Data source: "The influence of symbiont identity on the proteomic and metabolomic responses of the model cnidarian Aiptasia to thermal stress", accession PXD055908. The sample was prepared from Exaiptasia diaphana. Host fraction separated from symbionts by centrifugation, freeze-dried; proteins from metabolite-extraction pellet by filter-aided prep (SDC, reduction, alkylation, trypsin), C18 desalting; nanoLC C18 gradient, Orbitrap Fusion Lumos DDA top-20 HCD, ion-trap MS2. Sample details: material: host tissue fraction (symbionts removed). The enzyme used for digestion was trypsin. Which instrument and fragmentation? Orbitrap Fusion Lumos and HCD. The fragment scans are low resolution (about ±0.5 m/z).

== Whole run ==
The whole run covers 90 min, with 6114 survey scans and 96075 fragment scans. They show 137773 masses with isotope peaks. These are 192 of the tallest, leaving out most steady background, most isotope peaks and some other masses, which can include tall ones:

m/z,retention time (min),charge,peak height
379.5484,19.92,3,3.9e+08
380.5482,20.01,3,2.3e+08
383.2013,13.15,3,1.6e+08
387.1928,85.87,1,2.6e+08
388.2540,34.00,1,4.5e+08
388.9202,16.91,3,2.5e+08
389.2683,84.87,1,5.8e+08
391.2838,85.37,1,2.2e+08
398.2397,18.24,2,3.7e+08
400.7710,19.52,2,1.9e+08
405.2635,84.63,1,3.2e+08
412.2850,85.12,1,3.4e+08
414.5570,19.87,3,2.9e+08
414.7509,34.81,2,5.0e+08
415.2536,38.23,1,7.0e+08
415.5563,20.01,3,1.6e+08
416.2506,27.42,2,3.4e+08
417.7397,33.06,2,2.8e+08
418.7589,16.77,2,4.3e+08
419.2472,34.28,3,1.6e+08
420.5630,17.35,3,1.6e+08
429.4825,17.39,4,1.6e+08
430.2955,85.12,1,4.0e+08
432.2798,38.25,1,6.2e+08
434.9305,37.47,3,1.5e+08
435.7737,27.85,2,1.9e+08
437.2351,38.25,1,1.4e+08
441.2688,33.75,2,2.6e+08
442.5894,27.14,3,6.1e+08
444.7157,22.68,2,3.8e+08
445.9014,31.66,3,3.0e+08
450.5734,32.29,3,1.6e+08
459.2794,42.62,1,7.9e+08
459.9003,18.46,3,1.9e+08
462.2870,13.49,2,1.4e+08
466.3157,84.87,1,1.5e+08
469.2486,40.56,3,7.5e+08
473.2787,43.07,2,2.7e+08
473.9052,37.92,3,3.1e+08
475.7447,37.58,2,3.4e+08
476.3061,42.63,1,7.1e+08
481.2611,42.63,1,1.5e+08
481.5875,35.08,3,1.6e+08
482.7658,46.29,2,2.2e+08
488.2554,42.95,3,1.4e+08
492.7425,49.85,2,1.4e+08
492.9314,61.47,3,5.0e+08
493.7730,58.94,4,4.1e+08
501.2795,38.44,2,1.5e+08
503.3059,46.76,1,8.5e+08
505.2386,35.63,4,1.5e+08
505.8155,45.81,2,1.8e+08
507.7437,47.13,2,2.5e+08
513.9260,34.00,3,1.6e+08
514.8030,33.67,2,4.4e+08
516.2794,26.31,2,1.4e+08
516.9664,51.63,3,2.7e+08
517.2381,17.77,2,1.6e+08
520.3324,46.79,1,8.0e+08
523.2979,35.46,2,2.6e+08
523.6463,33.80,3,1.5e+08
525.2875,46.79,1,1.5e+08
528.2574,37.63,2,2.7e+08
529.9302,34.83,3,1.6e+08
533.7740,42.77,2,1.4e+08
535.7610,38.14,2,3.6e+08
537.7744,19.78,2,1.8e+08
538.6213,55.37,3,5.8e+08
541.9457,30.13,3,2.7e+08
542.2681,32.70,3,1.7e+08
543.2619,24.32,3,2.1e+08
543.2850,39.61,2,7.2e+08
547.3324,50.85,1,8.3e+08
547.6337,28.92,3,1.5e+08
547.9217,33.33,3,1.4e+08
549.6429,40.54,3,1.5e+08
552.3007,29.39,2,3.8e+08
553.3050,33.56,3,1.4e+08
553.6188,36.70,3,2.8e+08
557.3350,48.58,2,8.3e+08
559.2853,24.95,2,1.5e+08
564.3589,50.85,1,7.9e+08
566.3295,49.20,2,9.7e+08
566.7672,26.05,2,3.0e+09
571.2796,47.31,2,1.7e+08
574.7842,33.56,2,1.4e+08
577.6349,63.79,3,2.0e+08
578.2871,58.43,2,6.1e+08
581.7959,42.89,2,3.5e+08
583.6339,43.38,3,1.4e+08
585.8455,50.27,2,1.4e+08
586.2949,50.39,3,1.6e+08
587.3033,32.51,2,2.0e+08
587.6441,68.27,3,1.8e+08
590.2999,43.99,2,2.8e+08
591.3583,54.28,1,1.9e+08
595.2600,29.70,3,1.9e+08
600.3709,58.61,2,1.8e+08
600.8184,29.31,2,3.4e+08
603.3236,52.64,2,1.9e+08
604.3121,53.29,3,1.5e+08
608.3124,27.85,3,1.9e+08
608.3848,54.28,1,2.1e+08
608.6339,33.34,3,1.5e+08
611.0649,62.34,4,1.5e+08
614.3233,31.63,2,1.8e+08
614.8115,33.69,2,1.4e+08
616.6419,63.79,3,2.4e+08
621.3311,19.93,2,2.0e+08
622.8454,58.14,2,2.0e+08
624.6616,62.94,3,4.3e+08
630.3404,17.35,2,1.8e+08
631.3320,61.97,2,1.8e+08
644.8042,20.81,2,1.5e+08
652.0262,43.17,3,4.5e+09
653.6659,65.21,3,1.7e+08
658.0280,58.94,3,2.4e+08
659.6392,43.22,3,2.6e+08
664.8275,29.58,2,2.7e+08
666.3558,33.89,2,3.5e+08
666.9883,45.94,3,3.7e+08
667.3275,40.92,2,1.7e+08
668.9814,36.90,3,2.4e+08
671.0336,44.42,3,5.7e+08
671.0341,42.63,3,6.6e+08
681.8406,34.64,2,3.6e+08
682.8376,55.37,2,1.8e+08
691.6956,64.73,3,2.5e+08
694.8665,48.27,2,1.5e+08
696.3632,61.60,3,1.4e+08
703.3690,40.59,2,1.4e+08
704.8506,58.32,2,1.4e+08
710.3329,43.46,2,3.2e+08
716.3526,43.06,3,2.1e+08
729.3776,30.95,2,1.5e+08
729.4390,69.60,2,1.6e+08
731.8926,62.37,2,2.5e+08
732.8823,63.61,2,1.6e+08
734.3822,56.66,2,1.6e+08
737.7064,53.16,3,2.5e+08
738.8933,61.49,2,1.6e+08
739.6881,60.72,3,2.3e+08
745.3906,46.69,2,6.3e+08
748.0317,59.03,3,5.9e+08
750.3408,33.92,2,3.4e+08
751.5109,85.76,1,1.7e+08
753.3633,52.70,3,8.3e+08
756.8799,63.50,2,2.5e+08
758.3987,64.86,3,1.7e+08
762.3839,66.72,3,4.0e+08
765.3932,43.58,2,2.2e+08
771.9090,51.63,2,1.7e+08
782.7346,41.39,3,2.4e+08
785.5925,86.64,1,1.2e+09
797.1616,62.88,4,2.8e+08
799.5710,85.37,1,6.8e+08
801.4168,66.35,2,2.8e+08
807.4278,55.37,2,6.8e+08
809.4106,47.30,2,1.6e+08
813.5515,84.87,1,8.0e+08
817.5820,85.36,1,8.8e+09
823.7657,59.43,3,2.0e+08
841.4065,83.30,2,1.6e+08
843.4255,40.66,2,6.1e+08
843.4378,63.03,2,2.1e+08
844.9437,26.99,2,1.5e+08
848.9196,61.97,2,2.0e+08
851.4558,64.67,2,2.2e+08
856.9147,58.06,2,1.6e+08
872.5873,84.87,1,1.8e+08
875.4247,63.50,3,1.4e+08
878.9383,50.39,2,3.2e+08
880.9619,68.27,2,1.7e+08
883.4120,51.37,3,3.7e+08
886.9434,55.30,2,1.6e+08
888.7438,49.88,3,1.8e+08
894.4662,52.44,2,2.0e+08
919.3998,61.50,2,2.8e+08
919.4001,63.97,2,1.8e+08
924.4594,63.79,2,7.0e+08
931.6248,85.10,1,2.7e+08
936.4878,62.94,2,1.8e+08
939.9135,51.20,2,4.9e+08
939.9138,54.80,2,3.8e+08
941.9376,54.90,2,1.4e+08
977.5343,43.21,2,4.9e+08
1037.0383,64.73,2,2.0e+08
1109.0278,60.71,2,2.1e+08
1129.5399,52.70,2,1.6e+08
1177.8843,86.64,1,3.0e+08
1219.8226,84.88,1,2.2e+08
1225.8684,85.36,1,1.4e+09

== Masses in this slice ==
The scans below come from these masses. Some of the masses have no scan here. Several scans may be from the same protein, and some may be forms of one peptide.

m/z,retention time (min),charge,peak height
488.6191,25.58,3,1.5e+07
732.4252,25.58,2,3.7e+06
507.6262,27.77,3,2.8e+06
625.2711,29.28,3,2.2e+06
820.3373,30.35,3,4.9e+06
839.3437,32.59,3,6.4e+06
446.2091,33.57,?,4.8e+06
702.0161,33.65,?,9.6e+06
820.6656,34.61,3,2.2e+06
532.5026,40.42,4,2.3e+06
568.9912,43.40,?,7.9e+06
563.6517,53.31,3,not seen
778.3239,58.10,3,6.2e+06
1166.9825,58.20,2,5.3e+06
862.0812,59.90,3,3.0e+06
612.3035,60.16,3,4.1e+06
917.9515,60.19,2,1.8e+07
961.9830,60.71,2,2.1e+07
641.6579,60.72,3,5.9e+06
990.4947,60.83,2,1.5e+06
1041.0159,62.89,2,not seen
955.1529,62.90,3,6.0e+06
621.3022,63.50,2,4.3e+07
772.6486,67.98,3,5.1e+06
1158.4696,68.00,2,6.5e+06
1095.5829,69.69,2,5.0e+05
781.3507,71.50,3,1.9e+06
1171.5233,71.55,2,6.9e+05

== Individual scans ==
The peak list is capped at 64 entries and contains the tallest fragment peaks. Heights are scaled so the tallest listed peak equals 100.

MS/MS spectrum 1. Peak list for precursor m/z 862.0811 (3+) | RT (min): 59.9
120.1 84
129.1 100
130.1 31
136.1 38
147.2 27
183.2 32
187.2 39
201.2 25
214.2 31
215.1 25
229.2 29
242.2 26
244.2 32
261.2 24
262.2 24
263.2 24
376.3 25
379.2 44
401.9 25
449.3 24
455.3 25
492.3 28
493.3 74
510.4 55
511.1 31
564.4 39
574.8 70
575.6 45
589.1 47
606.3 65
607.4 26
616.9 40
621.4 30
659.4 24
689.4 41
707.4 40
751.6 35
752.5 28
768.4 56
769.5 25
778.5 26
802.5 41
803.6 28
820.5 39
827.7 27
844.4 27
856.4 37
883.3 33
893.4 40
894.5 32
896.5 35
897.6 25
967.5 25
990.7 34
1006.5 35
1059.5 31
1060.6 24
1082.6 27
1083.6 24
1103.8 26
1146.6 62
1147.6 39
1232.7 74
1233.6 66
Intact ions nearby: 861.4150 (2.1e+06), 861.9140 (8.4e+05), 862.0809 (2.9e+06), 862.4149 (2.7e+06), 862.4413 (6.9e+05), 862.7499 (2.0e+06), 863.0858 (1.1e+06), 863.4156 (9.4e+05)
Annotation: 147.2: y1 | 261.2: y2 | 492.3: y5 | 621.4: y6 | 768.4: y7 | 896.5: y8 | 1059.5: y9 | 1146.6: y10 | 883.3: y16²⁺ | 589.1: y16³⁺ | 1103.8: y20²⁺ | 242.2: b2 | 379.2: b3 | 493.3: b4 | 606.3: b5 | 707.4: b6 | 820.5: b7 | 967.5: b8 | 1082.6: b9 | 129.1: y1-H2O | 689.4: b6-H2O | 802.5: b7-H2O | 214.2: a2 | 856.4: prec-H2O³⁺ | 120.1: imm. F | 136.1: imm. Y | 607.4: b5 iso1 | 769.5: y7 iso1 | 897.6: y8 iso1 | 1060.6: y9 iso1 | 1083.6: b9 iso1 | 1147.6: y10 iso1
Putative IDs:
- [Acetyl]-AQHNITLFDADGLSYKFEGSSNK | 0.99
From: Beta/gamma crystallin 'Greek key' domain-containing protein (A0A913X303)

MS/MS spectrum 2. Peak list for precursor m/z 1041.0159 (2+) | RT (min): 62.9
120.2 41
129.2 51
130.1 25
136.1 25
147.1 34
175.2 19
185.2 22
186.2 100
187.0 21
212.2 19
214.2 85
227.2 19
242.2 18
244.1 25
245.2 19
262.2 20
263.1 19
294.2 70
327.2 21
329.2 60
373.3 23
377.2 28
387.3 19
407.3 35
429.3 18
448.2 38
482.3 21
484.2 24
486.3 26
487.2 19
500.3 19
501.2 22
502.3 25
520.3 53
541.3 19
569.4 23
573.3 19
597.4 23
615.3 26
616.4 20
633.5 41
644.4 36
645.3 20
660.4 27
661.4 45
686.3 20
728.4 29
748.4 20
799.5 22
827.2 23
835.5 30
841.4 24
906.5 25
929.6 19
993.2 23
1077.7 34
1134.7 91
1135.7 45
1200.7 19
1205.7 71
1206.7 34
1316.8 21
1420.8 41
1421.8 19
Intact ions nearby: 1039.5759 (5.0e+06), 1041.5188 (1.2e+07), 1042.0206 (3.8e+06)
Annotation: 147.1: y1 | 294.2: y2 | 407.3: y3 | 520.3: y4 | 633.5: y5 | 835.5: y7 | 906.5: y8 | 1077.7: y10 | 1134.7: y11 | 1205.7: y12 | 1420.8: y14 | 214.2: b2 | 329.2: b3 | 661.4: b6 | 129.2: y1-H2O | 573.3: b5-NH3 | 644.4: b6-NH3 | 929.6: b9-H2O | 186.2: a2 | 448.2: a4 | 748.4: b7 or y6 | 120.2: imm. F | 645.3: b6-NH3 iso1 | 1135.7: y11 iso1 | 1206.7: y12 iso1 | 1421.8: y14 iso1
Putative IDs:
- NVDFNASQAGGNASDILIFK | 0.99
From: Beta/gamma crystallin 'Greek key' domain-containing protein (A0A913X303)

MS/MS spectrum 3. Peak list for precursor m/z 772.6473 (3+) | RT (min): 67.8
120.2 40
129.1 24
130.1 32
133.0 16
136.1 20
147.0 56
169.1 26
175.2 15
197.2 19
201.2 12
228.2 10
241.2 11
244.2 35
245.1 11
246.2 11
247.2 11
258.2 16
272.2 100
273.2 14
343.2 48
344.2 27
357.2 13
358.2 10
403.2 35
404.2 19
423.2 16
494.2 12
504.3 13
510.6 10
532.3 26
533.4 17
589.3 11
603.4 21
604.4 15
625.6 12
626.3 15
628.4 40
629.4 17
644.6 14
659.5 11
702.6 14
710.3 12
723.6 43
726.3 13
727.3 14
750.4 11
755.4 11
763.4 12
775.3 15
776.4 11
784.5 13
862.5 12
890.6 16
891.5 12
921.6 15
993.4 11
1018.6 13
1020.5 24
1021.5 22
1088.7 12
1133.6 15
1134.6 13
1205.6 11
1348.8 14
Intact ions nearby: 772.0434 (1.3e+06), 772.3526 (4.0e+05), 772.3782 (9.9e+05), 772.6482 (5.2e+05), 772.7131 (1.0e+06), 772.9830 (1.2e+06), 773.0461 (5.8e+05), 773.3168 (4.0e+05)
Annotation: 175.2: y1 | 272.2: y2 | 628.4: y6 | 775.3: y7 | 890.6: y8 | 1018.6: y9 | 403.2: b3 | 532.3: b4 | 603.4: b5 | 763.4: b6 | 258.2: b2-NH3 | 504.3: a4 | 120.2: imm. F | 136.1: imm. Y | 629.4: y6 iso1 | 891.5: y8 iso1
Putative IDs:
- [Gln->pyro-Glu]-QYQEAC[Carbamidomethyl]FDIC[Carbamidomethyl]QDFPSGDPR | 0.99
From: Beta/gamma crystallin 'Greek key' domain-containing protein (A0A913X303)

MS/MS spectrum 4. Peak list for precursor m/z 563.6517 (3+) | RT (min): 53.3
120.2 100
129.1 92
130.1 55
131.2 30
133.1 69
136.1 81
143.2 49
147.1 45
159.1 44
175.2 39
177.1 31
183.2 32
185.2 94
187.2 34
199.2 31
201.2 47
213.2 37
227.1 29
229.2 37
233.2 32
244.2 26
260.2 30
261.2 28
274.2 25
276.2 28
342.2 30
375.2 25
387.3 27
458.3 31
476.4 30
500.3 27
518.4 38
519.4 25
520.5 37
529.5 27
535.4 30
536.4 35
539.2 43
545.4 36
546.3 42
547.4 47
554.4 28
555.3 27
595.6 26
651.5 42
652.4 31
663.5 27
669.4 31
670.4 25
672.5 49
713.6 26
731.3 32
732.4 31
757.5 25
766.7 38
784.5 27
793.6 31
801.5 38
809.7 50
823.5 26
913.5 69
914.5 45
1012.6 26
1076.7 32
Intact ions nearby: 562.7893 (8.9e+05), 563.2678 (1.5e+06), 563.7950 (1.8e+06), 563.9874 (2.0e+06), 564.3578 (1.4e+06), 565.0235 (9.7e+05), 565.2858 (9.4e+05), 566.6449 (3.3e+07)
Annotation: 147.1: y1 | 260.2: y2 | 476.4: y4 | 672.5: y6 | 801.5: y7 | 1076.7: y9 | 539.2: y9²⁺ | 595.6: y10²⁺ | 809.7: y14²⁺ | 159.1: b2 | 274.2: b3 | 387.3: b4 | 500.3: b5 | 129.1: y1-H2O | 784.5: y7-NH3 | 120.2: imm. F
Putative IDs:
- ASDILIFKEPVSELK | 0.99
From: Beta/gamma crystallin 'Greek key' domain-containing protein (A0A913X303)

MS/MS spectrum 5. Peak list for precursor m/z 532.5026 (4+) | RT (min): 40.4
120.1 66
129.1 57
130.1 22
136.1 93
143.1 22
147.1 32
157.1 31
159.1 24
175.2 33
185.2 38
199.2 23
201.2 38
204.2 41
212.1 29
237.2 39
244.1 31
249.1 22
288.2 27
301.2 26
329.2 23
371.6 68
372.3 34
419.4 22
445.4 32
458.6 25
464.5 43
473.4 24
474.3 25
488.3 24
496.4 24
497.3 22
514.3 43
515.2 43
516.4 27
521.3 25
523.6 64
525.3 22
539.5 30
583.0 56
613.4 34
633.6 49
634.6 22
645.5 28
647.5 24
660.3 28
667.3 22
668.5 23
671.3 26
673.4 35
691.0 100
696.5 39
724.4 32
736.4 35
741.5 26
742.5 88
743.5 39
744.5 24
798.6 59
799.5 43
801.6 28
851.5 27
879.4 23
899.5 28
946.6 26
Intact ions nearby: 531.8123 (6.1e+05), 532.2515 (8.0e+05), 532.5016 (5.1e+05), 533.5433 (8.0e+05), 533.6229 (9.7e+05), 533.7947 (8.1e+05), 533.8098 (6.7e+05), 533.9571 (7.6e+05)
Annotation: 175.2: y1 | 288.2: y2 | 645.5: y5 | 742.5: y6 | 946.6: y8 | 539.5: y9²⁺ | 583.0: y10²⁺ | 647.5: y11²⁺ | 464.5: y12³⁺ | 801.6: y14²⁺ | 736.4: b6 | 741.5: b13²⁺ | 798.6: b14²⁺ | 157.1: y1-H2O | 525.3: b4 or b9²⁺ | 120.1: imm. F | 159.1: imm. W | 743.5: y6 iso1
Putative IDs:
- NSWHPNPESMGFPNDKLR picked at isotope +1 | 0.99
From: Beta/gamma crystallin 'Greek key' domain-containing protein (A0A913X303)

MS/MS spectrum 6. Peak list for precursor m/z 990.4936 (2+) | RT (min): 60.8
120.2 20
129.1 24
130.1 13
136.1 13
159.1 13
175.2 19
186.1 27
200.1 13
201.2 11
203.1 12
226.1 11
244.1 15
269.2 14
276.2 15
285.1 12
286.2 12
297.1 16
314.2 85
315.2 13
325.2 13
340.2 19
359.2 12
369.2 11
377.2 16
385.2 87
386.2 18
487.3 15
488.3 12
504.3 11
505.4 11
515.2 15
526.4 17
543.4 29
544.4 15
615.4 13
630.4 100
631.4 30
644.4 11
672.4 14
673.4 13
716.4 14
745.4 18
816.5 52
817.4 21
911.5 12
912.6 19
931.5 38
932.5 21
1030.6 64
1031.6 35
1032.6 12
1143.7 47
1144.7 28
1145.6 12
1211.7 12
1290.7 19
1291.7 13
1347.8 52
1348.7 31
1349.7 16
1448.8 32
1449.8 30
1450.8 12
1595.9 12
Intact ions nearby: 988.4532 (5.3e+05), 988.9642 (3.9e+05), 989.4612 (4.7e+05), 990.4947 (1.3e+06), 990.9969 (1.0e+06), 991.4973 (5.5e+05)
Annotation: 175.2: y1 | 276.2: y2 | 543.4: y5 | 630.4: y6 | 745.4: y7 | 816.5: y8 | 931.5: y9 | 1030.6: y10 | 1143.7: y11 | 1290.7: y12 | 1347.8: y13 | 1448.8: y14 | 1595.9: y15 | 129.1: b1 | 186.1: b2 | 314.2: b3 | 385.2: b4 | 526.4: y5-NH3 | 297.1: b3-NH3 | 515.2: b5-NH3 | 615.4: b6-H2O | 672.4: b7-H2O | 286.2: a3 | 504.3: a5 | 120.2: imm. F | 386.2: b4 iso1 | 631.4: y6 iso1 | 817.4: y8 iso1 | 1031.6: y10 iso1 | 1144.7: y11 iso1 | 1291.7: y12 iso1 | 1348.7: y13 iso1 | 1449.8: y14 iso1
Putative IDs:
- [Carbamidomethyl]-AGQAFTGFIVDADSPGITR | 0.65
From: Medium-chain specific acyl-CoA dehydrogenase, mitochondrial (A0A913XUA5), if the peptide is right

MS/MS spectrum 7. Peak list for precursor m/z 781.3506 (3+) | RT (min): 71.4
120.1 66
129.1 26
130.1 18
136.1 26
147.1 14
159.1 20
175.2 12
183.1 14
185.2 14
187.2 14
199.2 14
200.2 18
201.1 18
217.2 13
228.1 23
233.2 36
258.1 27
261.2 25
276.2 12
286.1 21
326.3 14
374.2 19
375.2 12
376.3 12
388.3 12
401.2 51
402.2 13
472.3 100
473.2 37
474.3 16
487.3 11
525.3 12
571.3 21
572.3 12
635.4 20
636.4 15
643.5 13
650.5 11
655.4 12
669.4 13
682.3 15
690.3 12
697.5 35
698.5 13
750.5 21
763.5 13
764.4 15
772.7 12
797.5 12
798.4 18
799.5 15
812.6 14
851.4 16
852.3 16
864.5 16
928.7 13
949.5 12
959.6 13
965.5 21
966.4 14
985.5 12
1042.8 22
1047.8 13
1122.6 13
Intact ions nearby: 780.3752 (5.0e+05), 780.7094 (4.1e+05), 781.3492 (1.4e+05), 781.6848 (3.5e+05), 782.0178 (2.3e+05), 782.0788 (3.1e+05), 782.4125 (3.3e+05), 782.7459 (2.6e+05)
Annotation: 147.1: y1 | 276.2: y2 | 635.4: y5 | 750.5: y6 | 851.4: y7 | 965.5: y8 | 286.1: b3 | 401.2: b4 | 571.3: b6 | 798.4: b8 | 129.1: y1-H2O | 682.3: b7-NH3 | 985.5: b10-NH3 | 187.2: a2 | 258.1: a3 | 472.3: b5 or y4 | 120.1: imm. F | 136.1: imm. Y | 402.2: b4 iso1 | 966.4: y8 iso1
Putative IDs:
- C[Pyro-carbamidomethyl]AADAVQVFGGNGFNTDYPVEK | 0.60
From: Medium-chain specific acyl-CoA dehydrogenase, mitochondrial (A0A913XUA5), if the peptide is right

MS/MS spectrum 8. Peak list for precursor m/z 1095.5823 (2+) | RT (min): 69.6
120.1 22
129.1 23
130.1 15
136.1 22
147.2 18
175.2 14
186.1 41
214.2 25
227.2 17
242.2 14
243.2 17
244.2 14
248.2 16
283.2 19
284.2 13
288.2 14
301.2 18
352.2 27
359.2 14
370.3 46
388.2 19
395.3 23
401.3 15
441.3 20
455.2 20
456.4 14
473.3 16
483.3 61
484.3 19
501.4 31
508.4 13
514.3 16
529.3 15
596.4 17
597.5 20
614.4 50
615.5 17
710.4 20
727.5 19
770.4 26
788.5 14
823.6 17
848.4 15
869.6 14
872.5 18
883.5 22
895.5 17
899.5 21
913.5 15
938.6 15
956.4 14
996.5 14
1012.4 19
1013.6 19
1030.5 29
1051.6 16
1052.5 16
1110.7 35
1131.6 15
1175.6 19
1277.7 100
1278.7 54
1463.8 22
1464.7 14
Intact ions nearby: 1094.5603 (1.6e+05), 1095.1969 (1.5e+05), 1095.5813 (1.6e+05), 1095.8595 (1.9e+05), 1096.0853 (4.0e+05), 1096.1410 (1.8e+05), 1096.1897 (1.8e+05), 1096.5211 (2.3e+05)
Annotation: 147.2: y1 | 248.2: y2 | 395.3: y3 | 508.4: y4 | 823.6: y6 | 938.6: y7 | 1277.7: y10 | 1463.8: y11 | 214.2: b2 | 301.2: b3 | 388.2: b4 | 501.4: b5 | 614.4: b6 | 727.5: b7 | 913.5: b8 | 129.1: y1-H2O | 283.2: b3-H2O | 370.3: b4-H2O | 483.3: b5-H2O | 596.4: b6-H2O | 895.5: b8-H2O | 186.1: a2 | 473.3: a5 | 120.1: imm. F | 484.3: b5-H2O iso1 | 615.5: b6 iso1 | 1278.7: y10 iso1 | 1464.7: y11 iso1
Putative IDs:
- [Carbamidomethyl]-GVSSIILWPNKDWELFTK | 0.70
From: Beta/gamma crystallin 'Greek key' domain-containing protein (A0A913X303), if the peptide is right

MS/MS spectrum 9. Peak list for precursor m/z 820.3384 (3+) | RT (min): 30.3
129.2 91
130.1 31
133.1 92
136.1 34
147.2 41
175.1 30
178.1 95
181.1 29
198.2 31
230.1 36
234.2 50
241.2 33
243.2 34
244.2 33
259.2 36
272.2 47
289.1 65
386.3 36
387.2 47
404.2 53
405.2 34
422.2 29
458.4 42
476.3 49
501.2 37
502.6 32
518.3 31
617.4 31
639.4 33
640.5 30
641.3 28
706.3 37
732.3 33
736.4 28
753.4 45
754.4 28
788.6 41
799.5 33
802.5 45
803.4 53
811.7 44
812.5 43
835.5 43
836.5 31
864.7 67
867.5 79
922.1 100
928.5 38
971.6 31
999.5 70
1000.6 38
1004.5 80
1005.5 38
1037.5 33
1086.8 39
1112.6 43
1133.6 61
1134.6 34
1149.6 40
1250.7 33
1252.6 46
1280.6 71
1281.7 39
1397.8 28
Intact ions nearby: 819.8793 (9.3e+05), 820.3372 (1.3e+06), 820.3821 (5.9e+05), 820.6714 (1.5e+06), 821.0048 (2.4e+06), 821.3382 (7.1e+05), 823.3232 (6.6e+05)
Annotation: 147.2: y1 | 234.2: y2 | 476.3: y5 | 639.4: y6 | 753.4: y7 | 867.5: y8 | 1004.5: y9 | 1133.6: y10 | 1280.6: y11 | 864.7: y15²⁺ | 922.1: y16²⁺ | 971.6: y17²⁺ | 289.1: b2 | 404.2: b3 | 518.3: b4 | 617.4: b5 | 732.3: b6 | 129.2: y1-H2O | 736.4: y7-NH3 | 133.1: a1 | 136.1: imm. Y | 754.4: y7 iso1 | 1005.5: y9 iso1 | 1134.6: y10 iso1 | 1281.7: y11 iso1
Putative IDs:
- C[Carbamidomethyl]QDNVDSC[Carbamidomethyl]TVFEHNNYGGQSK | 0.99
From: Beta/gamma crystallin 'Greek key' domain-containing protein (A0A913X303)

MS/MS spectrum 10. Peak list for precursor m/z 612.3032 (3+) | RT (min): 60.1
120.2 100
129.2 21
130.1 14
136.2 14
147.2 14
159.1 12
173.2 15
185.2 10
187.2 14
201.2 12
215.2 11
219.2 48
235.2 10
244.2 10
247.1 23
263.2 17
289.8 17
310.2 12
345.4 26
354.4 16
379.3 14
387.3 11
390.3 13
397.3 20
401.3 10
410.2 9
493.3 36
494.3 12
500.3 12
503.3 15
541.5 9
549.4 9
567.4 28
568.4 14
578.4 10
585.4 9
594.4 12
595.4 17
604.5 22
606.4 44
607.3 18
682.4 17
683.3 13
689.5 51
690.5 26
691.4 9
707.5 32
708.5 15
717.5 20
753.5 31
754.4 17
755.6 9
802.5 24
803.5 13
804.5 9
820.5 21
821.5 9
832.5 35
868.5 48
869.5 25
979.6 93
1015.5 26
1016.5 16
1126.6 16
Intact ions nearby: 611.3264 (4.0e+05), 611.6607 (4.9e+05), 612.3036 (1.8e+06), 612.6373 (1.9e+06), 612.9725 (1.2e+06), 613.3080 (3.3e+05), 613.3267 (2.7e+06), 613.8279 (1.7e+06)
Compared with scan 1, the neutral mass is about 749.33 Da lighter. Shared peaks include that scan's b3, b4, b5, b6, b7 and y1. Shifted by that mass: that scan's y9 to 310.2 (y2 here), y10 to 397.3 (y3 here).
Annotation: 147.2: y1 | 310.2: y2 | 397.3: y3 | 567.4: y5 | 682.4: y6 | 753.5: y7 | 868.5: y8 | 1015.5: y9 | 379.3: b3 | 493.3: b4 | 247.1: b4²⁺ | 606.4: b5 | 707.5: b6 | 354.4: b6²⁺ | 820.5: b7 | 129.2: y1-H2O | 549.4: y5-H2O | 689.5: b6-H2O | 802.5: b7-H2O | 578.4: a5 | 120.2: imm. F | 136.2: imm. Y | 494.3: b4 iso1 | 568.4: y5 iso1 | 607.3: b5 iso1 | 690.5: b6-H2O iso1 | 708.5: b6 iso1 | 754.4: y7 iso1 | 821.5: b7 iso1 | 869.5: y8 iso1 | 1016.5: y9 iso1
Putative IDs:
- [Acetyl]-AQHNITLFDADGLSYK | 0.99
From: Beta/gamma crystallin 'Greek key' domain-containing protein (A0A913X303)

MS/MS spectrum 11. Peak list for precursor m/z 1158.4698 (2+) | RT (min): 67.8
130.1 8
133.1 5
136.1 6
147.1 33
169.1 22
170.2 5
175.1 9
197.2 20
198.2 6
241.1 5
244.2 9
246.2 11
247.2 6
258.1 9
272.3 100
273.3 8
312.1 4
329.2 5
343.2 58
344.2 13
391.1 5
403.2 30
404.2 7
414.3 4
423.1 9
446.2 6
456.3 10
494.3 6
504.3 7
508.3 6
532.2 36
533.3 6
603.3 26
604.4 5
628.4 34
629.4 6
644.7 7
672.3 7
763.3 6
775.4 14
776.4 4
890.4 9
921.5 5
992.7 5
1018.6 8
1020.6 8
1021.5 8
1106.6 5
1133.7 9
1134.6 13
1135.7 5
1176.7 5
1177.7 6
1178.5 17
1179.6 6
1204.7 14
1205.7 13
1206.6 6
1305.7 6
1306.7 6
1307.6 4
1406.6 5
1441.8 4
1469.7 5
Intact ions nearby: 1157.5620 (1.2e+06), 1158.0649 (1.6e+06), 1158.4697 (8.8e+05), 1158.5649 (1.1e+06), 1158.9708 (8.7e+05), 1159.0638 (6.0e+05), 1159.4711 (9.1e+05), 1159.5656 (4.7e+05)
Same neutral mass as scan 3, at another charge and at about the same time. Recurring here: scan 3's b5, b6, y1, y2, y6, y7, y8 and y9.
Annotation: 175.1: y1 | 272.3: y2 | 628.4: y6 | 775.4: y7 | 890.4: y8 | 1018.6: y9 | 1178.5: y10 | 1406.6: y12 | 403.2: b3 | 532.2: b4 | 603.3: b5 | 763.3: b6 | 258.1: b2-NH3 | 504.3: a4 | 136.1: imm. Y | 404.2: b3 iso1 | 533.3: b4 iso1 | 604.4: b5 iso1 | 629.4: y6 iso1 | 776.4: y7 iso1 | 1179.6: y10 iso1
Putative IDs:
- [Gln->pyro-Glu]-QYQEAC[Carbamidomethyl]FDIC[Carbamidomethyl]QDFPSGDPR | 0.99
From: Beta/gamma crystallin 'Greek key' domain-containing protein (A0A913X303)

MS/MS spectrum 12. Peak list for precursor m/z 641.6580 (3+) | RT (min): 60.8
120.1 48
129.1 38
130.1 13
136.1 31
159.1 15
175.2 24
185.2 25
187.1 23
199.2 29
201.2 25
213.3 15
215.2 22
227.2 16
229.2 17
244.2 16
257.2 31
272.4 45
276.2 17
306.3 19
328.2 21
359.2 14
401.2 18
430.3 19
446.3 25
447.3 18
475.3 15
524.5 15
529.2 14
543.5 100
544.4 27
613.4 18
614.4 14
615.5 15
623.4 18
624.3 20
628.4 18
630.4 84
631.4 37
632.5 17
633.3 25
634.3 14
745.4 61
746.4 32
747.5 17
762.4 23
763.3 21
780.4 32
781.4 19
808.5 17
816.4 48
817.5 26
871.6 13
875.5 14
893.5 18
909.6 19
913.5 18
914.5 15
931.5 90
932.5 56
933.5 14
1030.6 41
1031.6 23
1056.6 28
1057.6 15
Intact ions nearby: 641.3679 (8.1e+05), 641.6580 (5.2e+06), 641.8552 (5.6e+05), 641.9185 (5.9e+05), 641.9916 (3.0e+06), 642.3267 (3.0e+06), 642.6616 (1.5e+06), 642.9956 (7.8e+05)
Annotation: 175.2: y1 | 276.2: y2 | 446.3: y4 | 543.5: y5 | 272.4: y5²⁺ | 630.4: y6 | 745.4: y7 | 816.4: y8 | 931.5: y9 | 1030.6: y10 | 129.1: b2 | 257.2: b3 | 328.2: b4 | 475.3: b5 | 633.3: b7 | 780.4: b8 | 893.5: b9 | 613.4: y6-NH3 | 913.5: y9-H2O | 762.4: b8-H2O | 229.2: a3 | 120.1: imm. F | 544.4: y5 iso1 | 631.4: y6 iso1 | 746.4: y7 iso1 | 781.4: b8 iso1 | 817.5: y8 iso1 | 932.5: y9 iso1 | 1031.6: y10 iso1
Putative IDs:
- AGQAFTGFIVDADSPGITR | 0.99
From: Medium-chain specific acyl-CoA dehydrogenase, mitochondrial (A0A913XUA5)

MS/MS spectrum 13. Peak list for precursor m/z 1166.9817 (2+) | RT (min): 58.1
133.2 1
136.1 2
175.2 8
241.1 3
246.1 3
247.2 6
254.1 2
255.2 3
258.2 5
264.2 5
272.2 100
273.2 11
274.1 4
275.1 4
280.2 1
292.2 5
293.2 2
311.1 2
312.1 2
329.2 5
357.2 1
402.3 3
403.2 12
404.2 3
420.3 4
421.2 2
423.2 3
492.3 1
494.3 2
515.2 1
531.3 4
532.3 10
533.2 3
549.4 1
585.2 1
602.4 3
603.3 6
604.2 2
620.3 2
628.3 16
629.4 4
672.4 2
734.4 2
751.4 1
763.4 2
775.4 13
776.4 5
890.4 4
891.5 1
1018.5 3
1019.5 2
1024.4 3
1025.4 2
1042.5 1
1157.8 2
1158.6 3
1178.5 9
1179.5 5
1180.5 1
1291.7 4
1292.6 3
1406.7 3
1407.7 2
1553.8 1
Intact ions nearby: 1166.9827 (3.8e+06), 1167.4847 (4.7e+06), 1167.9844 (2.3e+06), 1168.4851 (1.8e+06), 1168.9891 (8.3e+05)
Against scan 11, this peptide measures about 17.02 Da heavier. The peaks in common include that scan's y1, y2, y6, y7, y8, y9, y10 and y12. Shifted by that mass: that scan's b3 to 420.3, b5 to 620.3.
Annotation: 175.2: y1 | 272.2: y2 | 628.3: y6 | 775.4: y7 | 890.4: y8 | 1018.5: y9 | 1178.5: y10 | 1291.7: y11 | 1406.7: y12 | 292.2: b2 | 420.3: b3 | 620.3: b5 | 1042.5: b8 | 254.1: y2-H2O | 255.2: y2-NH3 | 402.3: b3-H2O | 403.2: b3-NH3 | 532.3: b4-NH3 | 602.4: b5-H2O | 603.3: b5-NH3 | 763.4: b6-NH3 | 1024.4: b8-H2O | 264.2: a2 | 136.1: imm. Y | 404.2: b3-NH3 iso1 | 533.2: b4-NH3 iso1 | 604.2: b5-NH3 iso1 | 629.4: y6 iso1 | 776.4: y7 iso1 | 891.5: y8 iso1 | 1019.5: y9 iso1 | 1179.5: y10 iso1 | 1292.6: y11 iso1 | 1407.7: y12 iso1
Putative IDs:
- QYQEAC[Carbamidomethyl]FDIC[Carbamidomethyl]QDFPSGDPR | 0.99
From: Beta/gamma crystallin 'Greek key' domain-containing protein (A0A913X303)

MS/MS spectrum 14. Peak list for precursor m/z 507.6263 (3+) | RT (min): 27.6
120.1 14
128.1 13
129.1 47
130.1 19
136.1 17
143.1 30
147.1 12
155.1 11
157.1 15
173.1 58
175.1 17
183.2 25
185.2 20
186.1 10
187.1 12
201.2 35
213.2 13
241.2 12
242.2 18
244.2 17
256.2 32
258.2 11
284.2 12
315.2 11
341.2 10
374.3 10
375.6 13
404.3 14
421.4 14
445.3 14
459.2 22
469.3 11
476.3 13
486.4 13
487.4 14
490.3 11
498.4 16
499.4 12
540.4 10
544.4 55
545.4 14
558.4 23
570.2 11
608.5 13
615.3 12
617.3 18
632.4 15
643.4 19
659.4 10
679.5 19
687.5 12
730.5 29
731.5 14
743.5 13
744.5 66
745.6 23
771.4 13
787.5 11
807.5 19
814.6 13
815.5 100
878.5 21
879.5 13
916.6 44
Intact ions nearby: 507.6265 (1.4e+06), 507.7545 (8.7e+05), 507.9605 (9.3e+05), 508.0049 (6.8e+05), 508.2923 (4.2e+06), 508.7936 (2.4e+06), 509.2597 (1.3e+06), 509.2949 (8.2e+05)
Annotation: none made
Putative IDs: no peptide assigned

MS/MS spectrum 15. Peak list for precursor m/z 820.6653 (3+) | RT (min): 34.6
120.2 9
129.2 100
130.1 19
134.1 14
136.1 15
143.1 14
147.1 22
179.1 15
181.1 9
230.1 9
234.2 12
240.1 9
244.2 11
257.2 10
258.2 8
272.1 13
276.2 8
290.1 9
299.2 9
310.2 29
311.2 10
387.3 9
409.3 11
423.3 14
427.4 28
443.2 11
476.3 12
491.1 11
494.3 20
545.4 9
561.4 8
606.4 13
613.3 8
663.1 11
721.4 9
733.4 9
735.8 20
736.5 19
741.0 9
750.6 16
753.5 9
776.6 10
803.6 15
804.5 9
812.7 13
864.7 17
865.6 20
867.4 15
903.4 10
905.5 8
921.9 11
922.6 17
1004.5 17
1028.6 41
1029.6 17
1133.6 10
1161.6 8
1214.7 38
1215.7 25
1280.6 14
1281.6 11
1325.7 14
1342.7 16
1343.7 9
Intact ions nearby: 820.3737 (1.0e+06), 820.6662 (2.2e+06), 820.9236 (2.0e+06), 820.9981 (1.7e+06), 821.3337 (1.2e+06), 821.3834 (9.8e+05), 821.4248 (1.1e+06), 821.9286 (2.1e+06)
Against scan 9, the neutral mass is about 0.98 Da heavier. The peaks in common include that scan's y5, y7, y8, y9, y10, y11, y15²⁺ and y16²⁺.
Annotation: 147.1: y1 | 234.2: y2 | 476.3: y5 | 753.5: y7 | 867.4: y8 | 1004.5: y9 | 1133.6: y10 | 1280.6: y11 | 741.0: y13²⁺ | 864.7: y15²⁺ | 921.9: y16²⁺ | 1028.6: y18²⁺ | 290.1: b2 | 733.4: b6 | 129.2: y1-H2O | 736.5: y7-NH3 | 272.1: b2-H2O | 120.2: imm. F | 136.1: imm. Y | 1281.6: y11 iso1
Putative IDs:
- C[Carbamidomethyl]Q[Deamidated]DNVDSC[Carbamidomethyl]TVFEHNNYGGQSK | 0.85
- C[Carbamidomethyl]QDN[Deamidated]VDSC[Carbamidomethyl]TVFEHNNYGGQSK | 0.15
Same sequence; the site is what is uncertain.
From: Beta/gamma crystallin 'Greek key' domain-containing protein (A0A913X303)

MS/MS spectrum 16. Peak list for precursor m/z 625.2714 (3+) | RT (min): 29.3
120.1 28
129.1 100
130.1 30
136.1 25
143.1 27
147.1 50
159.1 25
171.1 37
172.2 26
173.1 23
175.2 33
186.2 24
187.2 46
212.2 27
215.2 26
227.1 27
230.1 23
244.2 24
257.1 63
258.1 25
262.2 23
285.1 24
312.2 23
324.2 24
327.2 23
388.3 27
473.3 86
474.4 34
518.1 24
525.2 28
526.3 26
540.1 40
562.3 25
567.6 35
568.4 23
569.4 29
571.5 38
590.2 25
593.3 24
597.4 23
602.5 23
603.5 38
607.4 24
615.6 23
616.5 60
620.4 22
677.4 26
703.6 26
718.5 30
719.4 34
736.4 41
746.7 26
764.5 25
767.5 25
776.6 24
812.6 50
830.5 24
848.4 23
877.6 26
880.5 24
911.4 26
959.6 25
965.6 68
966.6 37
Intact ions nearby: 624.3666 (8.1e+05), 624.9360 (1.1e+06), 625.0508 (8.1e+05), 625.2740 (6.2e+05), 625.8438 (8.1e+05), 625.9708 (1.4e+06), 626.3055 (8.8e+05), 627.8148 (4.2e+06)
Annotation: 147.1: y1 | 262.2: y2 | 473.3: y4 | 620.4: y5 | 677.4: y6 | 911.4: y8 | 569.4: y10²⁺ | 388.3: b3 | 736.4: b6 | 129.1: y1-H2O | 244.2: y2-H2O | 719.4: b6-NH3 | 525.2: b4 or b9²⁺ | 120.1: imm. F | 159.1: imm. W | 474.4: y4 iso1
Putative IDs:
- NSWHPNPESM[Oxidation]GFPNDK picked at isotope +1 | 0.99
From: Beta/gamma crystallin 'Greek key' domain-containing protein (A0A913X303)

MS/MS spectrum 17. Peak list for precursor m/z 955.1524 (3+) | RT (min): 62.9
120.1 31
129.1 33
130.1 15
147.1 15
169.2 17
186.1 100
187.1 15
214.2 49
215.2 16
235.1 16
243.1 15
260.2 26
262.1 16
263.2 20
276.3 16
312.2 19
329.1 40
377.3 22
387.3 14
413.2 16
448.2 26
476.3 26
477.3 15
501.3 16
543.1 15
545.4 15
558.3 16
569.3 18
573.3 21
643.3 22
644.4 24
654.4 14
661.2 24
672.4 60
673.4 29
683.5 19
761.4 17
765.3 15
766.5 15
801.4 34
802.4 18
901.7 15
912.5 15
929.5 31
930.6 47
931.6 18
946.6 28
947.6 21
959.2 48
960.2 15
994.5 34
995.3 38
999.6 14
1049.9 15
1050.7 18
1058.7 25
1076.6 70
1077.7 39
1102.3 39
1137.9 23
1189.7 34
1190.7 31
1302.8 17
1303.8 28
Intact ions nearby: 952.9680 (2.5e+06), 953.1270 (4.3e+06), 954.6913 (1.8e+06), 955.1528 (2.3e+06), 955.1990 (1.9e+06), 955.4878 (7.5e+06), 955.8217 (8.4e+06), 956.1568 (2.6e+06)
Against scan 2, this peptide measures about 782.42 Da heavier. Recurring here: scan 2's b2, b3, b6 and y1. Shifted by that mass: scan 2's y2 to 1076.6 (y9 here), y3 to 1189.7 (y10 here).
Annotation: 147.1: y1 | 260.2: y2 | 476.3: y4 | 672.4: y6 | 801.4: y7 | 929.5: y8 | 1076.6: y9 | 1189.7: y10 | 930.6: y17²⁺ | 959.2: y18²⁺ | 994.5: y19²⁺ | 1058.7: y20²⁺ | 1102.3: y21²⁺ | 1137.9: y22²⁺ | 214.2: b2 | 329.1: b3 | 661.2: b6 | 129.1: y1-H2O | 243.1: y2-NH3 | 654.4: y6-H2O | 912.5: y8-NH3 | 312.2: b3-NH3 | 573.3: b5-NH3 | 643.3: b6-H2O | 186.1: a2 | 448.2: a4 | 1302.8: y11 or b25²⁺ | 120.1: imm. F | 673.4: y6 iso1 | 802.4: y7 iso1 | 1077.7: y9 iso1 | 1190.7: y10 iso1
Putative IDs:
- NVDFNASQAGGNASDILIFKEPVSELK | 0.99
From: Beta/gamma crystallin 'Greek key' domain-containing protein (A0A913X303)

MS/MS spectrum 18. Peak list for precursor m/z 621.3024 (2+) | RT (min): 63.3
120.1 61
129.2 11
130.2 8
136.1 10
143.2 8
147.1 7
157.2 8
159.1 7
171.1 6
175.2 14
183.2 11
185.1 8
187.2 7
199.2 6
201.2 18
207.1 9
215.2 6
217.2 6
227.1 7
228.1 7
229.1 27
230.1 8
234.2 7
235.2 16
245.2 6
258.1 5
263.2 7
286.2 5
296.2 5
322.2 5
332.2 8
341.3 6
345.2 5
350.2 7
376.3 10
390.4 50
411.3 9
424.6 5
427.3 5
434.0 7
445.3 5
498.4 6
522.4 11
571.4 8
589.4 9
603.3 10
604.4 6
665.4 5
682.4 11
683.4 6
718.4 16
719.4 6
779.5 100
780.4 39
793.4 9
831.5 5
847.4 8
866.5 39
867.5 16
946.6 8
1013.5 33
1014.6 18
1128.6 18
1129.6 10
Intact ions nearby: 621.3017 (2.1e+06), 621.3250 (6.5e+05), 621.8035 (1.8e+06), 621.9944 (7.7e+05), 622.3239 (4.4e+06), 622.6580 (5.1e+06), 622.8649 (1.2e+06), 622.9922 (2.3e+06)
Annotation: 175.2: y1 | 322.2: y2 | 522.4: y4 | 682.4: y5 | 779.5: y6 | 390.4: y6²⁺ | 866.5: y7 | 434.0: y7²⁺ | 1013.5: y8 | 1128.6: y9 | 229.1: b2 | 376.3: b3 | 157.2: y1-H2O | 665.4: y5-NH3 | 445.3: b4-H2O | 201.2: a2 | 120.1: imm. F | 683.4: y5 iso1 | 780.4: y6 iso1 | 867.5: y7 iso1 | 1014.6: y8 iso1 | 1129.6: y9 iso1
Putative IDs:
- LDFSPC[Carbamidomethyl]SLFR | 0.99
From: Beta/gamma crystallin 'Greek key' domain-containing protein (A0A913X303)

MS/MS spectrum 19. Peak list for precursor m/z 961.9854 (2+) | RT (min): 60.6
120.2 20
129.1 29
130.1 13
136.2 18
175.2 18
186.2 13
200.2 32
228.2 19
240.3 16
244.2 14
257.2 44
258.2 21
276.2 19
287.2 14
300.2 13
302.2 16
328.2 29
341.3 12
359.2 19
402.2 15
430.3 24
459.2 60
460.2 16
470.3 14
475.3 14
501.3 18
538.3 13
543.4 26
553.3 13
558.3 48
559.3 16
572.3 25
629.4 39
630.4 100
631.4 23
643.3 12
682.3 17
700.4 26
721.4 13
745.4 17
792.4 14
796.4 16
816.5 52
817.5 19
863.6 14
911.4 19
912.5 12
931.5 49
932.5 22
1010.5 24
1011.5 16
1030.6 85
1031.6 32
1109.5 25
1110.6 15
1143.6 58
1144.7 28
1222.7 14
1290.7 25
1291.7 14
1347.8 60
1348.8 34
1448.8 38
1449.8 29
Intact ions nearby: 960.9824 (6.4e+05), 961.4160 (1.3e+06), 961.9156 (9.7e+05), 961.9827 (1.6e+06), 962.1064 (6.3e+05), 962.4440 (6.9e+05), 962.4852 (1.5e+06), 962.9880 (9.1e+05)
The same neutral mass as scan 12, in a different charge state and at about the same time. Recurring here: that scan's y1, y2, y5, y6, y7, y8, y9 and y10.
Annotation: 175.2: y1 | 276.2: y2 | 543.4: y5 | 630.4: y6 | 745.4: y7 | 816.5: y8 | 931.5: y9 | 1030.6: y10 | 1143.6: y11 | 572.3: y11²⁺ | 1290.7: y12 | 1347.8: y13 | 1448.8: y14 | 129.1: b2 | 257.2: b3 | 328.2: b4 | 475.3: b5 | 240.3: b3-NH3 | 558.3: b6-H2O | 300.2: a4 | 120.2: imm. F | 631.4: y6 iso1 | 817.5: y8 iso1 | 932.5: y9 iso1 | 1031.6: y10 iso1 | 1144.7: y11 iso1 | 1291.7: y12 iso1 | 1348.8: y13 iso1 | 1449.8: y14 iso1
Putative IDs:
- AGQAFTGFIVDADSPGITR | 0.99
From: Medium-chain specific acyl-CoA dehydrogenase, mitochondrial (A0A913XUA5)

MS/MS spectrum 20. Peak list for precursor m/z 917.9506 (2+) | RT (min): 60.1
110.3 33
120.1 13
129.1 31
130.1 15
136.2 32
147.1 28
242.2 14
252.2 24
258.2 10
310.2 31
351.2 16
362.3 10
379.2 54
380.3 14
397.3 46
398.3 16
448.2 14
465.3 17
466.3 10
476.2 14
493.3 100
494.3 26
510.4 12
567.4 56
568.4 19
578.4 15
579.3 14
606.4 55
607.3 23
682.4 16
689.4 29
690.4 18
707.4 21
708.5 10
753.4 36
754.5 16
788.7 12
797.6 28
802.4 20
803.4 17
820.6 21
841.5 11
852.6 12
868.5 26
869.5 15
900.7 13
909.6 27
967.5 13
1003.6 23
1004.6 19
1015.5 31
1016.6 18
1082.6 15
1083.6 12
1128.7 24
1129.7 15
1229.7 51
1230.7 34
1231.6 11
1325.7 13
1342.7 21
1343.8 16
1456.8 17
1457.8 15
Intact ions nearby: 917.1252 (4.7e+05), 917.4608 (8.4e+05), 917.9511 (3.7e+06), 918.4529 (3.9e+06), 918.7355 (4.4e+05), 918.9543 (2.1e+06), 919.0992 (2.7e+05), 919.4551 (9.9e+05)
The same neutral mass as scan 10, in a different charge state and at about the same time. Recurring here: that scan's y1, y2, y3, y5, y6, y7, y8 and y9.
Annotation: 147.1: y1 | 310.2: y2 | 397.3: y3 | 510.4: y4 | 567.4: y5 | 682.4: y6 | 753.4: y7 | 868.5: y8 | 1015.5: y9 | 1128.7: y10 | 1229.7: y11 | 1342.7: y12 | 1456.8: y13 | 797.6: y14²⁺ | 242.2: b2 | 379.2: b3 | 493.3: b4 | 606.4: b5 | 707.4: b6 | 820.6: b7 | 967.5: b8 | 1082.6: b9 | 1325.7: b12 | 129.1: y1-H2O | 852.6: y15-H2O²⁺ | 362.3: b3-NH3 | 476.2: b4-NH3 | 689.4: b6-H2O | 802.4: b7-H2O | 351.2: a3 | 465.3: a4 | 578.4: a5 | 110.3: imm. H | 120.1: imm. F | 136.2: imm. Y | 398.3: y3 iso1 | 494.3: b4 iso1 | 568.4: y5 iso1 | 607.3: b5 iso1 | 708.5: b6 iso1 | 754.5: y7 iso1 | 869.5: y8 iso1 | 1016.6: y9 iso1 | 1083.6: b9 iso1 | 1129.7: y10 iso1 | 1230.7: y11 iso1 | 1343.8: y12 iso1 | 1457.8: y13 iso1
Putative IDs:
- [Acetyl]-AQHNITLFDADGLSYK | 0.99
From: Beta/gamma crystallin 'Greek key' domain-containing protein (A0A913X303)

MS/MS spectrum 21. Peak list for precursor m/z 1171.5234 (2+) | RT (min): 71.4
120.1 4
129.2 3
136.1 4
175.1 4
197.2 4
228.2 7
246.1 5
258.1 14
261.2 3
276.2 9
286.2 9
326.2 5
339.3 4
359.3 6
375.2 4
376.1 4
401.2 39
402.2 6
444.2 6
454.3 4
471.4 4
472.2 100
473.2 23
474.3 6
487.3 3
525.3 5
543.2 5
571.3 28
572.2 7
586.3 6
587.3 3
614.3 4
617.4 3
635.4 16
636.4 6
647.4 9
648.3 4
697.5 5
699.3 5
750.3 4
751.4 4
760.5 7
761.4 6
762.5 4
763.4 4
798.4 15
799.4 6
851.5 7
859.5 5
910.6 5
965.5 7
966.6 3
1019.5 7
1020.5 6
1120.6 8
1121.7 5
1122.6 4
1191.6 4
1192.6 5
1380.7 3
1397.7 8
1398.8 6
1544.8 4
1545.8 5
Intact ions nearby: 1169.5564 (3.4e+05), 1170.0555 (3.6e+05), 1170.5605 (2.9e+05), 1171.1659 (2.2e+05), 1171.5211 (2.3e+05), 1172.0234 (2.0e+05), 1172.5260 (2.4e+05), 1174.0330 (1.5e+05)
Annotation: 276.2: y2 | 375.2: y3 | 635.4: y5 | 750.3: y6 | 851.5: y7 | 965.5: y8 | 1397.7: y13 | 1544.8: y14 | 286.2: b3 | 401.2: b4 | 571.3: b6 | 699.3: b7 | 798.4: b8 | 129.2: y1-H2O | 617.4: y5-H2O | 1380.7: y13-NH3 | 197.2: b2-H2O | 258.1: a3 | 444.2: a5 | 543.2: a6 | 472.2: b5 or y4 | 120.1: imm. F | 136.1: imm. Y | 402.2: b4 iso1 | 572.2: b6 iso1 | 636.4: y5 iso1 | 799.4: b8 iso1 | 966.6: y8 iso1 | 1398.8: y13 iso1
Putative IDs:
- C[Pyro-carbamidomethyl]AADAVQVFGGNGFNTDYPVEK | 0.45
From: Medium-chain specific acyl-CoA dehydrogenase, mitochondrial (A0A913XUA5), if the peptide is right

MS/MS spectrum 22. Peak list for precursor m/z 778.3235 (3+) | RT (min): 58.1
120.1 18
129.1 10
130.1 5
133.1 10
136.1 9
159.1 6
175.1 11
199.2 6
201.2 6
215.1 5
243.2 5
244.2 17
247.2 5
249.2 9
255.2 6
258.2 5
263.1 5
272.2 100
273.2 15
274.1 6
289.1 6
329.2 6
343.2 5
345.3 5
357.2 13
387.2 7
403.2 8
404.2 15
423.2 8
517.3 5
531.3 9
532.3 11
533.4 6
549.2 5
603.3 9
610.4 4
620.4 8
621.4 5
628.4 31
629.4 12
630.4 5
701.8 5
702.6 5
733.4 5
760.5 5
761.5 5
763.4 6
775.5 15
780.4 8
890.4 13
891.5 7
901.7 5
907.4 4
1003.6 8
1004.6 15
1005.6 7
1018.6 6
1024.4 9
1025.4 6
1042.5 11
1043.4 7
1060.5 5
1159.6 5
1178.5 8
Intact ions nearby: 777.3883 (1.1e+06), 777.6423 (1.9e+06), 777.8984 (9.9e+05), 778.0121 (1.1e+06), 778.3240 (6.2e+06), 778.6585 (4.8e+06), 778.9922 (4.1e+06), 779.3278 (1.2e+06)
Same neutral mass as scan 13, in a different charge state and at about the same time. The peaks in common include scan 13's b8, y1, y2, y6, y7, y8, y9 and y10.
Annotation: 175.1: y1 | 272.2: y2 | 387.2: y3 | 531.3: y5 | 628.4: y6 | 775.5: y7 | 890.4: y8 | 1018.6: y9 | 1178.5: y10 | 549.2: b4 | 620.4: b5 | 780.4: b6 | 1042.5: b8 | 255.2: y2-NH3 | 610.4: y6-H2O | 403.2: b3-NH3 | 532.3: b4-NH3 | 603.3: b5-NH3 | 763.4: b6-NH3 | 1024.4: b8-H2O | 120.1: imm. F | 136.1: imm. Y | 629.4: y6 iso1 | 891.5: y8 iso1 | 1043.4: b8 iso1
Putative IDs:
- QYQEAC[Carbamidomethyl]FDIC[Carbamidomethyl]QDFPSGDPR | 0.99
From: Beta/gamma crystallin 'Greek key' domain-containing protein (A0A913X303)

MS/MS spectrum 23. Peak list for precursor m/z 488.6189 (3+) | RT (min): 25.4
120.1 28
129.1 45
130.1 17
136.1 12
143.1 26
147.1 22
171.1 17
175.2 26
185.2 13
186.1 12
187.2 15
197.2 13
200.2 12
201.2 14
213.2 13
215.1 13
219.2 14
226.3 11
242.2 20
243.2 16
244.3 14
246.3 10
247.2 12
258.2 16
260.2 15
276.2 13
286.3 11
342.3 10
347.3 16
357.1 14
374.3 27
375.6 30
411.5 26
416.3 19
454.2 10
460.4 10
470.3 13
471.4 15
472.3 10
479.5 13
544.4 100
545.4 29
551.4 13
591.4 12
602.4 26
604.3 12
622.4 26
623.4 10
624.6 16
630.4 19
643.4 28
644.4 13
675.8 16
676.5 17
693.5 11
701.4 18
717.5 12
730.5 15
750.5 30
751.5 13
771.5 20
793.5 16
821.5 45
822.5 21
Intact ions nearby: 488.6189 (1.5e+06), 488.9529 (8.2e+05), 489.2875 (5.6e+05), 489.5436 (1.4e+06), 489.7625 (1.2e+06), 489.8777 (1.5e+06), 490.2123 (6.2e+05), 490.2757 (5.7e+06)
Annotation: 175.2: y1 | 374.3: y3 | 544.4: y5 | 643.4: y6 | 771.5: y8 | 258.2: b2 | 551.4: b5 | 276.2: b5²⁺ | 622.4: b6 | 693.5: b7 | 347.3: b7²⁺ | 750.5: b8 | 821.5: b9 | 411.5: b9²⁺ | 470.3: y4-NH3 | 545.4: y5 iso1 | 623.4: b6 iso1 | 644.4: y6 iso1 | 751.5: b8 iso1 | 822.5: b9 iso1
Putative IDs:
- TRPPVAAGAVGLAQR | 0.99
From: Medium-chain specific acyl-CoA dehydrogenase, mitochondrial (A0A913XUA5)

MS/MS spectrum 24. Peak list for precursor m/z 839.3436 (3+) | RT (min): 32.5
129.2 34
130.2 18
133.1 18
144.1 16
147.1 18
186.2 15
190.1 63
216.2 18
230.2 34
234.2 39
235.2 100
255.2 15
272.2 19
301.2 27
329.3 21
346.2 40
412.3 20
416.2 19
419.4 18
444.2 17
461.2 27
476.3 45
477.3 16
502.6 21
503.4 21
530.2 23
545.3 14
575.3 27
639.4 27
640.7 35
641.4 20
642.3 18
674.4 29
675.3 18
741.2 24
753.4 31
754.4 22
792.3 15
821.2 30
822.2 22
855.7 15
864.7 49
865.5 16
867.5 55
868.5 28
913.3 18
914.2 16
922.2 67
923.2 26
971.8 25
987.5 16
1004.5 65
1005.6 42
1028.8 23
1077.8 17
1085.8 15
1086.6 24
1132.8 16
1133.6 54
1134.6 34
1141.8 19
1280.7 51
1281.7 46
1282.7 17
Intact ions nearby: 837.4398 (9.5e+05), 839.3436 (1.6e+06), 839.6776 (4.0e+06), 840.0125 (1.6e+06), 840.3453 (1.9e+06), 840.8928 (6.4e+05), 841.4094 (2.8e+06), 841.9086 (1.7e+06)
Against scan 9, the neutral mass is about 57.02 Da heavier. Shared peaks include scan 9's y7, y8, y9, y10, y11, y15²⁺, y16²⁺ and y17²⁺. Moved by the same mass: scan 9's b2 to 346.2, b3 to 461.2, b4 to 575.3, b5 to 674.4.
Annotation: 147.1: y1 | 234.2: y2 | 419.4: y4 | 476.3: y5 | 639.4: y6 | 753.4: y7 | 867.5: y8 | 1004.5: y9 | 1133.6: y10 | 1280.7: y11 | 640.7: y11²⁺ | 741.2: y13²⁺ | 821.2: y14²⁺ | 864.7: y15²⁺ | 922.2: y16²⁺ | 971.8: y17²⁺ | 1028.8: y18²⁺ | 346.2: b2 | 461.2: b3 | 575.3: b4 | 674.4: b5 | 129.2: y1-H2O | 216.2: y2-H2O | 444.2: b3-NH3 | 190.1: a1 | 477.3: y5 iso1 | 868.5: y8 iso1 | 1005.6: y9 iso1 | 1134.6: y10 iso1 | 1281.7: y11 iso1
Putative IDs:
- [Carbamidomethyl]-C[Carbamidomethyl]QDNVDSC[Carbamidomethyl]TVFEHNNYGGQSK | 0.50
From: Beta/gamma crystallin 'Greek key' domain-containing protein (A0A913X303), if the peptide is right

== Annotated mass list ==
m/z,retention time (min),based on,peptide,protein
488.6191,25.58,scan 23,TRPPVAAGAVGLAQR,"Medium-chain specific acyl-CoA dehydrogenase, mitochondrial (A0A913XUA5)"
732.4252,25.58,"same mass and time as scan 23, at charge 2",TRPPVAAGAVGLAQR,"Medium-chain specific acyl-CoA dehydrogenase, mitochondrial (A0A913XUA5)"
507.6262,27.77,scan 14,unlabelled,-
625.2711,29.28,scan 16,NSWHPNPESM[Oxidation]GFPNDK picked at isotope +1,Beta/gamma crystallin 'Greek key' domain-containing protein (A0A913X303)
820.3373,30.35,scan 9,C[Carbamidomethyl]QDNVDSC[Carbamidomethyl]TVFEHNNYGGQSK,Beta/gamma crystallin 'Greek key' domain-containing protein (A0A913X303)
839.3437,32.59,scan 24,[Carbamidomethyl]-C[Carbamidomethyl]QDNVDSC[Carbamidomethyl]TVFEHNNYGGQSK (uncertain),"Beta/gamma crystallin 'Greek key' domain-containing protein (A0A913X303), if the peptide is right"
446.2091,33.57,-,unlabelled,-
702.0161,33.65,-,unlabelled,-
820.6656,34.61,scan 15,C[Carbamidomethyl]Q[Deamidated]DNVDSC[Carbamidomethyl]TVFEHNNYGGQSK (site uncertain),Beta/gamma crystallin 'Greek key' domain-containing protein (A0A913X303)
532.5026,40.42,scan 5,NSWHPNPESMGFPNDKLR picked at isotope +1,Beta/gamma crystallin 'Greek key' domain-containing protein (A0A913X303)
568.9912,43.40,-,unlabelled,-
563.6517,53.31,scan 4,ASDILIFKEPVSELK,Beta/gamma crystallin 'Greek key' domain-containing protein (A0A913X303)
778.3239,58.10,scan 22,QYQEAC[Carbamidomethyl]FDIC[Carbamidomethyl]QDFPSGDPR,Beta/gamma crystallin 'Greek key' domain-containing protein (A0A913X303)
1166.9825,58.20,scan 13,QYQEAC[Carbamidomethyl]FDIC[Carbamidomethyl]QDFPSGDPR,Beta/gamma crystallin 'Greek key' domain-containing protein (A0A913X303)
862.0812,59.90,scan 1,[Acetyl]-AQHNITLFDADGLSYKFEGSSNK,Beta/gamma crystallin 'Greek key' domain-containing protein (A0A913X303)
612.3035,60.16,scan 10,[Acetyl]-AQHNITLFDADGLSYK,Beta/gamma crystallin 'Greek key' domain-containing protein (A0A913X303)
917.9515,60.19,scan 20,[Acetyl]-AQHNITLFDADGLSYK,Beta/gamma crystallin 'Greek key' domain-containing protein (A0A913X303)
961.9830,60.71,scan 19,AGQAFTGFIVDADSPGITR,"Medium-chain specific acyl-CoA dehydrogenase, mitochondrial (A0A913XUA5)"
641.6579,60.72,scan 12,AGQAFTGFIVDADSPGITR,"Medium-chain specific acyl-CoA dehydrogenase, mitochondrial (A0A913XUA5)"
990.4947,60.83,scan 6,[Carbamidomethyl]-AGQAFTGFIVDADSPGITR (uncertain),"Medium-chain specific acyl-CoA dehydrogenase, mitochondrial (A0A913XUA5), if the peptide is right"
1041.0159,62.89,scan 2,NVDFNASQAGGNASDILIFK,Beta/gamma crystallin 'Greek key' domain-containing protein (A0A913X303)
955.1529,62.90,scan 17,NVDFNASQAGGNASDILIFKEPVSELK,Beta/gamma crystallin 'Greek key' domain-containing protein (A0A913X303)
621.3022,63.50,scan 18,LDFSPC[Carbamidomethyl]SLFR,Beta/gamma crystallin 'Greek key' domain-containing protein (A0A913X303)
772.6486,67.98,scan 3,[Gln->pyro-Glu]-QYQEAC[Carbamidomethyl]FDIC[Carbamidomethyl]QDFPSGDPR,Beta/gamma crystallin 'Greek key' domain-containing protein (A0A913X303)
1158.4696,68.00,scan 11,[Gln->pyro-Glu]-QYQEAC[Carbamidomethyl]FDIC[Carbamidomethyl]QDFPSGDPR,Beta/gamma crystallin 'Greek key' domain-containing protein (A0A913X303)
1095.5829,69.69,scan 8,[Carbamidomethyl]-GVSSIILWPNKDWELFTK (uncertain),"Beta/gamma crystallin 'Greek key' domain-containing protein (A0A913X303), if the peptide is right"
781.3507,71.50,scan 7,C[Pyro-carbamidomethyl]AADAVQVFGGNGFNTDYPVEK (uncertain),"Medium-chain specific acyl-CoA dehydrogenase, mitochondrial (A0A913XUA5), if the peptide is right"
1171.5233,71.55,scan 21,C[Pyro-carbamidomethyl]AADAVQVFGGNGFNTDYPVEK (only a guess),"Medium-chain specific acyl-CoA dehydrogenase, mitochondrial (A0A913XUA5), if the peptide is right"

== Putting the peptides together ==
- Scans 1, 2, 3, 4, 5, 9, 10, 11, 13, 15, 16, 17, 18, 20 and 22: 10 peptides of Beta/gamma crystallin 'Greek key' domain-containing protein (A0A913X303). These scans cover residues 2-24, 45-121 and 151-168 of its 173 residues. Scans 8 and 24 may belong here too.
- Scans 12, 19 and 23: 2 peptides of Medium-chain specific acyl-CoA dehydrogenase, mitochondrial (A0A913XUA5). These scans cover residues 221-239 and 286-300 of its 430 residues. Scans 6, 7 and 21 may belong here too.